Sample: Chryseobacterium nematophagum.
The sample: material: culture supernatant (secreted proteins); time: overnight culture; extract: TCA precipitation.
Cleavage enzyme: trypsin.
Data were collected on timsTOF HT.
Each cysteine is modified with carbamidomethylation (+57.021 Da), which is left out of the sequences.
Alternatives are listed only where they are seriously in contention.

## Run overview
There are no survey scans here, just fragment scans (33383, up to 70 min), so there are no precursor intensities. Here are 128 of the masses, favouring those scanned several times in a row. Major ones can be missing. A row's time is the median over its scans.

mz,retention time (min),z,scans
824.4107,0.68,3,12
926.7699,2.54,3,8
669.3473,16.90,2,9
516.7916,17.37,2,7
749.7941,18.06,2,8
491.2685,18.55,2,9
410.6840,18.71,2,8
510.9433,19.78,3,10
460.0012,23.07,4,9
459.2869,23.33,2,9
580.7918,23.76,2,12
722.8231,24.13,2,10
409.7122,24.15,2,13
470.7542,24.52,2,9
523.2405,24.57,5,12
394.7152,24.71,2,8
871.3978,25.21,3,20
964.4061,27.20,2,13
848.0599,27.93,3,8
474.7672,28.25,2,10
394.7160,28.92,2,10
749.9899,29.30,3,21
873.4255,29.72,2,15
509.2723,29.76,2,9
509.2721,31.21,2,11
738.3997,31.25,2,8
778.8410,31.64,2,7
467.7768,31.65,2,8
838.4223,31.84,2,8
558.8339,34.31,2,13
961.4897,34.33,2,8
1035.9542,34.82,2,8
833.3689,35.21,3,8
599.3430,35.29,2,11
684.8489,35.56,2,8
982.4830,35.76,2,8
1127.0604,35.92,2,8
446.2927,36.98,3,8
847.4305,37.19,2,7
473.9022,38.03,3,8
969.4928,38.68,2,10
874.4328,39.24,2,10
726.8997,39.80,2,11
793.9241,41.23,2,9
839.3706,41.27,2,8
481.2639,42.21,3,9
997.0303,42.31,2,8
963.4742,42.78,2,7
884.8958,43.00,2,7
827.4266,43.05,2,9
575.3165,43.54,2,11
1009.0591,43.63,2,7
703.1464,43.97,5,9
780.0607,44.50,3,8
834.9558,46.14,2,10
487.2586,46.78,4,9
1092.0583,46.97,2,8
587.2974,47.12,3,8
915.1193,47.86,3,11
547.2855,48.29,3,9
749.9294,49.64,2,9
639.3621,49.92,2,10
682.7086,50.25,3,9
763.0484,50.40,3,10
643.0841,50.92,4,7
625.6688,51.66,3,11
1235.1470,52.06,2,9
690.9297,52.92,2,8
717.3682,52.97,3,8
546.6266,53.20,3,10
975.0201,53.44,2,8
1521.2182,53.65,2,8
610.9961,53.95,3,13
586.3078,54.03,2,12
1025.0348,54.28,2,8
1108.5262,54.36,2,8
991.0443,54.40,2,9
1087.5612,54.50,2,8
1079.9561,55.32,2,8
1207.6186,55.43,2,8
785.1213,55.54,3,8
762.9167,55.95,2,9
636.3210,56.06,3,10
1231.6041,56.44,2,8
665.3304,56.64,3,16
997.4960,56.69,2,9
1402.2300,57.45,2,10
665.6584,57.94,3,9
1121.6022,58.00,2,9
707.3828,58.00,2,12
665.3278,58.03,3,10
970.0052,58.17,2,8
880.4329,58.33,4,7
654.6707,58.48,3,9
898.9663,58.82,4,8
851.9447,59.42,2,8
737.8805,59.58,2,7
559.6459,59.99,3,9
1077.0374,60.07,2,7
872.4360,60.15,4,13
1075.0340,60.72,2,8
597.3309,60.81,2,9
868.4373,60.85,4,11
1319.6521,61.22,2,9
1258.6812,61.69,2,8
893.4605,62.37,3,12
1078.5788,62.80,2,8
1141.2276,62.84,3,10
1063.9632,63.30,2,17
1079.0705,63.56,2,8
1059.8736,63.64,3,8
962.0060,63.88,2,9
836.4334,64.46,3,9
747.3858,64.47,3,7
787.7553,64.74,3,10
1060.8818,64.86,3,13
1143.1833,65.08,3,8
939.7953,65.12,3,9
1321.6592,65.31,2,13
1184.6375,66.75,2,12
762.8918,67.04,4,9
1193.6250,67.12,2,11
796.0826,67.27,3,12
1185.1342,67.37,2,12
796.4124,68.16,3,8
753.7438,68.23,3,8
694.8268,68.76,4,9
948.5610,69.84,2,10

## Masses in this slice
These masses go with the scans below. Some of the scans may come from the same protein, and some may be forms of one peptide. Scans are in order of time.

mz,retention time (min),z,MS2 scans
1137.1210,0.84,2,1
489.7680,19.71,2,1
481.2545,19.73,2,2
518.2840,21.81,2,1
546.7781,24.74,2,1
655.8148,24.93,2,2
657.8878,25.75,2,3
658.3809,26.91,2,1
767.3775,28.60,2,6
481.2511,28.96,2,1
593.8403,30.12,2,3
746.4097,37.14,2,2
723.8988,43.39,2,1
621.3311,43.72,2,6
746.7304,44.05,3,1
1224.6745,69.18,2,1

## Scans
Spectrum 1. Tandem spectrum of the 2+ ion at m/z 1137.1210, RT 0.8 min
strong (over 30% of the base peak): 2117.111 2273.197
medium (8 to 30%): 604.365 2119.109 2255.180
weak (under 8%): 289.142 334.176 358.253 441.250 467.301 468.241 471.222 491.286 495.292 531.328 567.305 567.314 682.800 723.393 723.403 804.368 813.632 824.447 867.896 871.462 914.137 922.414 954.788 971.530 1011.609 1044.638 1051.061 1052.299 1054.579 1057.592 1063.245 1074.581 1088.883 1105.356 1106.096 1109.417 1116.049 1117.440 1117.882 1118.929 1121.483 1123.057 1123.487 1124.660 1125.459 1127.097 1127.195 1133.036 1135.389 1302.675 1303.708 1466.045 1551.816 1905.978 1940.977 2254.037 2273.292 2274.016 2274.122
Identified fragments:
y_5+	491.286
y_6+ +L	604.365
y_11+	1074.581
y_13+ +DI	1302.675
y_20+	2117.111
b_5+	495.292
b_7+ +EV	723.403
b_8+ +T	824.447
b_9+ +F	971.530
a_5+	467.301
p+	2273.197
internal PQIE	468.241
internal PQIEV	567.314
Candidate peptides:
1. GVPQIEVTFDIDANGILSVSAK (prob. 90%)
Protein: Chaperone protein DnaK (dnaK, A0A3M7LBM4)

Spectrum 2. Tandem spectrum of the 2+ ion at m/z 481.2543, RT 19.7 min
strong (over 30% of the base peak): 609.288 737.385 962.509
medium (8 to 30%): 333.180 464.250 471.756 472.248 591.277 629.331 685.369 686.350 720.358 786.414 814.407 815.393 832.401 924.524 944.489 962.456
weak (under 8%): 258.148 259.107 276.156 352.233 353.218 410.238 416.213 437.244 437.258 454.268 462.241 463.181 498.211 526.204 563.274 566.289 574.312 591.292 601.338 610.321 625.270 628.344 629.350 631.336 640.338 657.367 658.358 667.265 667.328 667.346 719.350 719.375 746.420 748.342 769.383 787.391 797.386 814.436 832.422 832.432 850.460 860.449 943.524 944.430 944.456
Identified fragments:
y_2+ +EK	276.156
y_3+ +G	333.180
y_5+ +EF	609.288
y_6+ +K	737.385
y_7+ +L	850.460
b_3+ +[Gln->pyro-Glu]-QLK	353.218
b_5+ +EF	629.331
b_6+ +G	686.350
b_7+ +E	815.393
y_2-H2O+	258.148
y_4-H2O+	462.241
y_5-H2O+	591.277
y_6-H2O+	719.375
y_6-NH3+	720.358
b_4-H2O+	464.250
b_7-H2O+	797.386
a_5+	601.338
a_6+	658.358
p-H2O++	472.248
internal EFGE	463.181
Candidate peptides:
1. [Gln->pyro-Glu]-QLKEFGEK (prob. 99%)
Protein: Chaperone protein DnaK (dnaK, A0A3M7LBM4)

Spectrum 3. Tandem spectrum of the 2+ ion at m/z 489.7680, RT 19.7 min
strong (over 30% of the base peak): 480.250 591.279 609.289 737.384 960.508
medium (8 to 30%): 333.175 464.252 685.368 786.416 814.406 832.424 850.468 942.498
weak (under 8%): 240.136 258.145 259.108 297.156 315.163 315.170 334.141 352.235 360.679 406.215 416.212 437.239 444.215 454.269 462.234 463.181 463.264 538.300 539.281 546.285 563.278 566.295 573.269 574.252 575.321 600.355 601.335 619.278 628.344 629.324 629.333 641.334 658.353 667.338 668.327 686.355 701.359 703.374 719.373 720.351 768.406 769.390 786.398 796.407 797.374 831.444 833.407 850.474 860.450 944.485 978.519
Against scan 2, this peptide measures about 17.03 Da heavier. Recurring here: that scan's y_3+, y_5+, y_6+ and y_7+. Moved by the same mass: that scan's b_6+ to 703.374, b_7+ to 832.424.
Identified fragments:
y_3+ +GEK	333.175
y_4+ +F	480.250
y_5+ +E	609.289
y_6+ +K	737.384
y_7+ +L	850.468
b_6+	703.374
b_7+ +E	832.424
y_2-H2O+	258.145
y_3-H2O+	315.163
y_4-H2O+	462.234
y_5-H2O+	591.279
y_6-H2O+	719.373
y_6-NH3+	720.351
y_6-NH3++	360.679
b_3-H2O+	352.235
b_5-H2O+	628.344
b_5-NH3+	629.333
b_5-NH3++	315.170
b_6-H2O+	685.368
b_6-NH3+	686.355
b_7-H2O+	814.406
internal EFG	334.141
internal EFGE	463.181
Candidate peptides:
1. QLKEFGEK (prob. 99%)
Protein: Chaperone protein DnaK (dnaK, A0A3M7LBM4)

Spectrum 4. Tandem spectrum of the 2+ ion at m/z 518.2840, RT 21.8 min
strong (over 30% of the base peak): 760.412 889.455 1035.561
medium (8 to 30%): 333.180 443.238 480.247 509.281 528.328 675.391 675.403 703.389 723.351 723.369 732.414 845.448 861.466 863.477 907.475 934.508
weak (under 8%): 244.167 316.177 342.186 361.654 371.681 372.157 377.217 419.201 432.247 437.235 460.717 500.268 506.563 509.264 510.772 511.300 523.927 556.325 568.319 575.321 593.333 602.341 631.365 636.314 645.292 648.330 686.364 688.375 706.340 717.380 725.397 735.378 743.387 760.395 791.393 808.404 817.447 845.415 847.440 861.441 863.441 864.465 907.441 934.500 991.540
Identified fragments: no ion series assigned
Candidate peptides: unidentified

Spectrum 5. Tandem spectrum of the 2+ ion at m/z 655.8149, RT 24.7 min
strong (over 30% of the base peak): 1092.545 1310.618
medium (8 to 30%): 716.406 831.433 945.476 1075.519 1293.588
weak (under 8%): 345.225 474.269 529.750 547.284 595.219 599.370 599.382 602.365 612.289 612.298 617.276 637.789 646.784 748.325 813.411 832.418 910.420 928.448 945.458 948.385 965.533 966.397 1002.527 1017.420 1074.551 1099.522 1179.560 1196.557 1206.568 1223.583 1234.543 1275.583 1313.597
Identified fragments:
y_3+ +IGR	345.225
y_4+ +E	474.269
y_5+ +K	602.365
y_6+ +N	716.406
y_7+ +D	831.433
y_8+ +N	945.476
y_9+ +F	1092.545
y_10+ +M	1223.583
y_10++	612.298
b_5+	595.219
b_8+ +NKE	966.397
y_8-NH3+	928.448
y_9-NH3+	1075.519
y_10-NH3+	1206.568
b_8-H2O+	948.385
p+	1310.618
Candidate peptides:
1. SMFNDNKEIGR (prob. 99%)
Protein: Chaperone protein DnaK (dnaK, A0A3M7LBM4)

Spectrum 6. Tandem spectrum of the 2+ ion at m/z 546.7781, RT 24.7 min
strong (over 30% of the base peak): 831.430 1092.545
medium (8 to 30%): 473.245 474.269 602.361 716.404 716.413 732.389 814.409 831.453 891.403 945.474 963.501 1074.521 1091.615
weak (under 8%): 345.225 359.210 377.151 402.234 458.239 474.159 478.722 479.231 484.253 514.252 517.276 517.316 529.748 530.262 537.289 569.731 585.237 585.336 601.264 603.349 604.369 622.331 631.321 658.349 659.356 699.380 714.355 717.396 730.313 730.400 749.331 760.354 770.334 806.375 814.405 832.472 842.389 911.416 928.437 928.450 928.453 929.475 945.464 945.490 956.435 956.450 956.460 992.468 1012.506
Compared with scan 5, this peptide measures about 218.07 Da lighter. Recurring here: that scan's y_3+, y_4+, y_5+, y_6+, y_7+ and y_8+. Shifted by that mass: scan 5's b_5+ to 377.151 (b_3+ here).
Identified fragments:
y_3+ +IGR	345.225
y_4+ +E	474.269
y_5+ +K	602.361
y_6+ +N	716.404
y_7+ +D	831.430
y_8+ +N	945.474
y_8++	473.245
b_3+ +FND	377.151
y_5-NH3+	585.336
y_6-NH3+	699.380
y_7-NH3+	814.405
y_8-NH3+	928.450
b_4-NH3+	474.159
b_6-H2O+	730.313
p+	1092.545
Candidate peptides:
1. FNDNKEIGR (prob. 99%)
Protein: Chaperone protein DnaK (dnaK, A0A3M7LBM4)

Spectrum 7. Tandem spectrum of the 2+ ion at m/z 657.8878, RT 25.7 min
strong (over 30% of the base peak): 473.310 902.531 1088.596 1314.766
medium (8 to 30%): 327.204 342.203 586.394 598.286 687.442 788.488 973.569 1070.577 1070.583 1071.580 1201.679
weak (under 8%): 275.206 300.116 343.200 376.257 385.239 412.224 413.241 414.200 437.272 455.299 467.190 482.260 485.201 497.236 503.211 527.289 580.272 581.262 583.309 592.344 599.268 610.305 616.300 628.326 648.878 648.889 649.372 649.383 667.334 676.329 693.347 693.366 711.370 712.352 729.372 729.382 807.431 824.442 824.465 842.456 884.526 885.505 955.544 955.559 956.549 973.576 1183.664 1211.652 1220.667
Identified fragments:
y_2+ +KK	275.206
y_3+ +T	376.257
y_4+ +P	473.310
y_5+ +I	586.394
y_6+ +T	687.442
y_7+ +T	788.488
y_8+ +N	902.531
y_9+ +A	973.569
y_10+ +D	1088.596
y_11+ +I	1201.679
b_3+ +LID	342.203
b_4+ +A	413.241
b_6+ +NT	628.326
b_7+ +T	729.382
b_8+ +I	842.456
y_4-H2O+	455.299
y_8-H2O+	884.526
y_8-NH3+	885.505
y_9-H2O+	955.559
y_9-NH3+	956.549
y_10-H2O+	1070.583
y_10-NH3+	1071.580
y_11-H2O+	1183.664
y_11-H2O++	592.344
b_7-H2O+	711.370
b_7-NH3+	712.352
p-H2O++	648.878
p-NH3++	649.372
p+	1314.766
internal PTK	327.204
internal IDAN	414.200
p-H2O++ iso1	649.383
Candidate peptides:
1. LIDANTTIPTKK (prob. 99%)
Protein: Chaperone protein DnaK (dnaK, A0A3M7LBM4)

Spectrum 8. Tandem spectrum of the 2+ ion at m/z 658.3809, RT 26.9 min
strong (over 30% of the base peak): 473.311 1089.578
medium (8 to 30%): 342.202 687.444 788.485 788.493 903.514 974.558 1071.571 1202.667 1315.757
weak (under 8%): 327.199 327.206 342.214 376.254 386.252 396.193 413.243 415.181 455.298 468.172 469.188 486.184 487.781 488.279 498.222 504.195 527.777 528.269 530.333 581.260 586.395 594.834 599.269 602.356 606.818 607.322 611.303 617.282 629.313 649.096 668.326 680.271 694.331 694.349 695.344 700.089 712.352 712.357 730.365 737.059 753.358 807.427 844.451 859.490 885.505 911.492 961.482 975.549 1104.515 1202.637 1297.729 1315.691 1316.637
Relative to scan 7, the neutral mass is about 0.99 Da heavier. Recurring here: scan 7's b_3+, b_4+, y_3+, y_4+, y_5+, y_6+ and y_7+. Shifted by that mass: that scan's b_6+ to 629.313, b_7+ to 730.365, y_8+ to 903.514, y_9+ to 974.558, y_10+ to 1089.578.
Identified fragments:
y_3+ +TKK	376.254
y_4+ +P	473.311
y_5+ +I	586.395
y_6+ +T	687.444
y_7+ +T	788.485
y_8+ +N[Deamidated]	903.514
y_9+ +A	974.558
y_9++	487.781
y_10+ +D	1089.578
y_11+ +I	1202.667
b_3+ +LID	342.202
b_4+ +A	413.243
b_5+ +N[Deamidated]	528.269
b_6+ +T	629.313
b_7+ +T	730.365
y_4-H2O+	455.298
y_8-H2O+	885.505
y_10-H2O+	1071.571
b_6-H2O+	611.303
b_7-H2O+	712.352
p+	1315.757
internal PTK	327.206
internal IDAN[Deamidated]	415.181
Candidate peptides:
1. LIDAN[Deamidated]TTIPTKK (prob. 99%)
Protein: Chaperone protein DnaK (dnaK, A0A3M7LBM4)

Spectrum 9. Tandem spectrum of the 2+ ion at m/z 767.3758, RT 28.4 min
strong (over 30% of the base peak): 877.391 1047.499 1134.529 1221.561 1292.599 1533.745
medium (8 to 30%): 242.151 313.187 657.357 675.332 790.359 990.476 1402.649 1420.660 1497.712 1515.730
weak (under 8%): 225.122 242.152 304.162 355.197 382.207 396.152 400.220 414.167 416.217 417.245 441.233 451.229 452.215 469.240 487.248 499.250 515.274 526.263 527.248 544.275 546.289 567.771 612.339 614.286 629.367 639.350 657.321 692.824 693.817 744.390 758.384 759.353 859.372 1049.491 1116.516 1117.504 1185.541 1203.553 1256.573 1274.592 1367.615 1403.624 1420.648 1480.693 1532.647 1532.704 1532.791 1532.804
Identified fragments:
y_2+ +ER	304.162
y_3+ +I	417.245
y_4+ +E	546.289
y_5+ +E	675.332
y_6+ +D	790.359
y_7+ +S	877.391
y_8+ +L	990.476
y_9+ +G	1047.499
y_10+ +S	1134.529
y_10++	567.771
y_11+ +S	1221.561
y_12+ +A	1292.599
y_13+ +Q	1420.660
b_2+ +IQ	242.151
b_3+ +A	313.187
b_4+ +S	400.220
b_5+ +S	487.248
b_6+ +G	544.275
b_7+ +L	657.357
b_8+ +S	744.390
b_11+ +DEE	1117.504
y_5-H2O+	657.321
y_10-H2O+	1116.516
y_11-H2O+	1203.553
y_12-H2O+	1274.592
y_13-H2O+	1402.649
y_13-NH3+	1403.624
b_2-NH3+	225.122
b_4-H2O+	382.207
b_5-H2O+	469.240
b_6-H2O+	526.263
b_6-NH3+	527.248
b_7-H2O+	639.350
a_7+	629.367
p+	1533.745
Candidate peptides:
1. IQASSGLSDEEIER (prob. 99%)
Protein: Chaperone protein DnaK (dnaK, A0A3M7LBM4)

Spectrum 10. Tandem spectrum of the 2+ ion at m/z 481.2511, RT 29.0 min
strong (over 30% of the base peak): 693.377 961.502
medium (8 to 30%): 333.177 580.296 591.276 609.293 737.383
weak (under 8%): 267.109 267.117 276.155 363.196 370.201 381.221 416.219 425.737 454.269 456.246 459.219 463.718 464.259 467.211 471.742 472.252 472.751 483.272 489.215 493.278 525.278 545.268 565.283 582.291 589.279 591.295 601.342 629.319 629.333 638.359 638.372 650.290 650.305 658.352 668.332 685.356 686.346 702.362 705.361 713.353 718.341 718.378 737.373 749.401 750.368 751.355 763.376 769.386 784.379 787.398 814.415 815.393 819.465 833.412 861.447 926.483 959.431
The same precursor as scan 2, but 9 min later. Shared peaks include scan 2's b_5+, b_6+, b_7+, y_2+, y_3+, y_5+ and y_6+.
Identified fragments:
y_2+ +EK	276.155
y_3+ +G	333.177
y_5+ +EF	609.293
y_6+ +K	737.383
y_7++ +L	425.737
b_5+	629.333
b_6+ +G	686.346
b_7+ +E	815.393
y_5-H2O+	591.276
b_6-H2O+	668.332
a_6+	658.352
a_7+	787.398
p-H2O++	472.252
p+	961.502
p-H2O++ iso1	472.751
Candidate peptides:
1. [Gln->pyro-Glu]-QLKEFGEK (prob. 99%)
Protein: Chaperone protein DnaK (dnaK, A0A3M7LBM4)

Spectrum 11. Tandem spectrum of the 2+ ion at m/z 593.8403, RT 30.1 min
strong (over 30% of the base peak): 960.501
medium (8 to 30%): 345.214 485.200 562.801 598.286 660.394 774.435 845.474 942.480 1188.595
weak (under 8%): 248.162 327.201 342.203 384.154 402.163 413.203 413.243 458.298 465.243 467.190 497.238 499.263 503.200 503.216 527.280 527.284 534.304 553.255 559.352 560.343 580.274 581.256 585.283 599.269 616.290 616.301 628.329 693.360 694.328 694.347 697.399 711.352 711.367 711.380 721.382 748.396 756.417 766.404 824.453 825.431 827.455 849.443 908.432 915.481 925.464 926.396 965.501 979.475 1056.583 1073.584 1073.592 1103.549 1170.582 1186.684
Against scan 7, the neutral mass is about 128.10 Da lighter. The peaks in common include scan 7's b_3+, b_4+ and b_6+. Moved by the same mass: scan 7's y_3+ to 248.162 (y_2+ here), y_4+ to 345.214 (y_3+ here), y_5+ to 458.298 (y_4+ here), y_6+ to 559.352 (y_5+ here), y_7+ to 660.394 (y_6+ here).
Identified fragments:
y_2+ +TK	248.162
y_3+ +P	345.214
y_4+ +I	458.298
y_5+ +T	559.352
y_6+ +T	660.394
y_7+ +N	774.435
y_8+ +A	845.474
y_9+ +D	960.501
y_10+ +I	1073.584
b_3+ +LID	342.203
b_4+ +A	413.243
b_5+ +N	527.284
b_6+ +T	628.329
y_3-H2O+	327.201
y_8-H2O+	827.455
b_7-H2O+	711.367
b_8-H2O+	824.453
b_8-NH3+	825.431
internal DANT	402.163
Candidate peptides:
1. LIDANTTIPTK (prob. 99%)
Protein: Chaperone protein DnaK (dnaK, A0A3M7LBM4)

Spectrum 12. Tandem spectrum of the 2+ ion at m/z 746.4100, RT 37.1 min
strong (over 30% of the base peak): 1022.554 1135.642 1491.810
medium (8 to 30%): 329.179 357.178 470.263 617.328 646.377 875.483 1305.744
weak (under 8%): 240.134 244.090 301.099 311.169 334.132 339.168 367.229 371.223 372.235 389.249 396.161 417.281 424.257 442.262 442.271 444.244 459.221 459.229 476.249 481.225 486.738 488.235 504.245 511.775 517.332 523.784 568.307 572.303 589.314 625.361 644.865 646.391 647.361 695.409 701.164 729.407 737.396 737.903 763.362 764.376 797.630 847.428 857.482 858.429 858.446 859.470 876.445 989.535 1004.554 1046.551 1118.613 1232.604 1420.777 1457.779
Identified fragments:
y_4+	517.332
y_5+ +E	646.377
y_7+ +QT	875.483
y_8+ +F	1022.554
y_8++	511.775
y_9+ +I	1135.642
y_11+ +GL	1305.744
y_12+ +D	1420.777
b_3+ +ADG	244.090
b_4+ +L	357.178
b_5+ +I	470.263
b_6+ +F	617.328
b_11+	1232.604
y_6-H2O+	729.407
y_7-H2O+	857.482
y_7-NH3+	858.446
y_8-H2O+	1004.554
y_9-NH3+	1118.613
y_11-NH3++	644.865
b_4-H2O+	339.168
a_4+	329.179
p-H2O++	737.396
p-NH3++	737.903
p+	1491.810
internal TEKQ[Deamidated]	488.235
Candidate peptides:
1. ADGLIFQTEKQ[Deamidated]LK (prob. 90%)
Protein: Chaperone protein DnaK (dnaK, A0A3M7LBM4)

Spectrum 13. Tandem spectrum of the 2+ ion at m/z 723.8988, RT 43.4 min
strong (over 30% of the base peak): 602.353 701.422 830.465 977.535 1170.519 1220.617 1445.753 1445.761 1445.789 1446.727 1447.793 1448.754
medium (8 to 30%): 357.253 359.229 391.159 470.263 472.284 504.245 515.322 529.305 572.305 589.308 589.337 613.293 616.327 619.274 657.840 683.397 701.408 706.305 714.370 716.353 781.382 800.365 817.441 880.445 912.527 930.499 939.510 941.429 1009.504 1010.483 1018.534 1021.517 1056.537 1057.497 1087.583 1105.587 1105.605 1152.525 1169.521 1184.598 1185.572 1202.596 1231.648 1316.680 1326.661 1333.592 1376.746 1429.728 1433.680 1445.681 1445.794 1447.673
Identified fragments:
y_3+ +LPK	357.253
y_5+ +AS	515.322
y_6+ +S	602.353
y_7+ +V	701.422
y_8+ +E	830.465
y_9+ +F	977.535
y_10+ +Q	1105.587
y_11+ +D	1220.617
b_4+	470.263
y_10-H2O+	1087.583
y_12-NH3+	1316.680
internal IDQF	504.245
Candidate peptides:
1. IIDQFEVSASLPK (prob. 99%)
Protein: Aerolysin family beta-barrel pore-forming toxin (D1632_11525, A0A3M7L8C0)

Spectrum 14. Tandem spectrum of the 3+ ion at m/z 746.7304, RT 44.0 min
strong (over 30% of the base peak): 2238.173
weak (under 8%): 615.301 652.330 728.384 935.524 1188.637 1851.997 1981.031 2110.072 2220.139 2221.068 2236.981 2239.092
Identified fragments:
y_5+	652.330
y_8+ +GLI	935.524
y_16+	1851.997
y_17+ +E	1981.031
y_18+ +E	2110.072
b_5+	615.301
b_6+ +I	728.384
b_10+	1188.637
p+	2238.173
Candidate peptides:
1. KEEVEIFNKADGLIFQTEK (prob. 90%)
Protein: Chaperone protein DnaK (dnaK, A0A3M7LBM4)

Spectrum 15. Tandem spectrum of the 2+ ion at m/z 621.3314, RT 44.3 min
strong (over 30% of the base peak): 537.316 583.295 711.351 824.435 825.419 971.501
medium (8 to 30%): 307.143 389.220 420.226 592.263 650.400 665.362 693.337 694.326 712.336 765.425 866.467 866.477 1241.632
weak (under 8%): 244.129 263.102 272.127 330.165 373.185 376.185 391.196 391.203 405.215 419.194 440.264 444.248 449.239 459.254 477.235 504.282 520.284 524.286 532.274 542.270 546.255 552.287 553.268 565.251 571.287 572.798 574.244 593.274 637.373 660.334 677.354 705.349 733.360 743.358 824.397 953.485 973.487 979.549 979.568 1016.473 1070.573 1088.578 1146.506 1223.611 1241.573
Identified fragments:
y_4+	440.264
y_5+ +P	537.316
y_6+ +I	650.400
y_7+ +D	765.425
y_8+ +T	866.477
y_9+ +L	979.549
b_2+ +FD	263.102
b_3+ +L	376.185
b_4+ +T	477.235
b_5+ +D	592.263
b_6+ +I	705.349
y_5-NH3+	520.284
b_5-H2O+	574.244
a_4+	449.239
a_6+	677.354
internal DLT	330.165
Candidate peptides:
1. FDLTDIPPAPR (prob. 99%)
Protein: Chaperone protein DnaK (dnaK, A0A3M7LBM4)

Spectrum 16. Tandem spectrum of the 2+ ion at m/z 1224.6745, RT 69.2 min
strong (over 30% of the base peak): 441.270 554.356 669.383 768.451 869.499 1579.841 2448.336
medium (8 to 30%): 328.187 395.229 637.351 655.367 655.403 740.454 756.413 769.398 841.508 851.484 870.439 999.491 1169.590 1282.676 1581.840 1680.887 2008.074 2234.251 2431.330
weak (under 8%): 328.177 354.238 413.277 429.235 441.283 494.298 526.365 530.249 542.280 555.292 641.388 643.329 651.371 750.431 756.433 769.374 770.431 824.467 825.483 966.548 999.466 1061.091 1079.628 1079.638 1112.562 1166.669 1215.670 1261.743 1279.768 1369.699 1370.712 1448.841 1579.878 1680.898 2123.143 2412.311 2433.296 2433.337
Identified fragments:
y_3+ +FTK	395.229
y_4+ +V	494.298
y_7+ +MGS	769.398
y_8+ +T	870.439
y_9+ +E	999.491
y_10+ +I	1112.562
y_11+ +G	1169.590
y_12+ +L	1282.676
y_13+ +S	1369.699
y_15+ +PL	1579.841
y_16+ +T	1680.887
y_19+ +LDV	2008.074
y_20++ +L	1061.091
y_21+ +L	2234.251
b_3+ +DVL	328.187
b_4+ +L	441.270
b_5+ +L	554.356
b_6+ +D	669.383
b_7+ +V	768.451
b_8+ +T	869.499
b_9+ +P	966.548
b_10+ +L	1079.638
b_11+ +S	1166.669
b_12+ +L	1279.768
b_6-H2O+	651.371
b_7-H2O+	750.431
b_8-H2O+	851.484
b_12-H2O+	1261.743
a_4+	413.277
a_5+	526.365
a_6+	641.388
a_7+	740.454
a_8+	841.508
p-H2O++	1215.670
p+	2448.336
internal LDVT	429.235
y_13+ iso1	1370.712
Candidate peptides:
1. DVLLLDVTPLSLGIETMGSVFTK (prob. 99%)
Protein: Chaperone protein DnaK (dnaK, A0A3M7LBM4)

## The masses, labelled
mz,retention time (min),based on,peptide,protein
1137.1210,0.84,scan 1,GVPQIEVTFDIDANGILSVSAK,dnaK
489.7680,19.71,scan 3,QLKEFGEK,dnaK
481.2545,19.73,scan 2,[Gln->pyro-Glu]-QLKEFGEK,dnaK
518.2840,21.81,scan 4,unknown,-
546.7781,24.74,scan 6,FNDNKEIGR,dnaK
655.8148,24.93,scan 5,SMFNDNKEIGR,dnaK
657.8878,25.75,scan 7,LIDANTTIPTKK,dnaK
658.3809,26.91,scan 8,LIDAN[Deamidated]TTIPTKK,dnaK
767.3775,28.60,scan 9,IQASSGLSDEEIER,dnaK
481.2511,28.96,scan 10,[Gln->pyro-Glu]-QLKEFGEK,dnaK
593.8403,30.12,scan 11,LIDANTTIPTK,dnaK
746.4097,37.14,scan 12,ADGLIFQTEKQ[Deamidated]LK,dnaK
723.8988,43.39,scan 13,IIDQFEVSASLPK,Aerolysin family beta-barrel pore-forming toxin (A0A3M7L8C0)
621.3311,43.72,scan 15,FDLTDIPPAPR,dnaK
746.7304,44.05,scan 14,KEEVEIFNKADGLIFQTEK,dnaK
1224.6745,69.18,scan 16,DVLLLDVTPLSLGIETMGSVFTK,dnaK

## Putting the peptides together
- Scans 1, 2, 3, 5, 6, 7, 8, 9, 10, 11, 12, 14, 15 and 16: 11 peptides of Chaperone protein DnaK (dnaK, A0A3M7LBM4). These scans cover residues 382-416, 440-483, 495-508 and 524-550 of its 630 residues.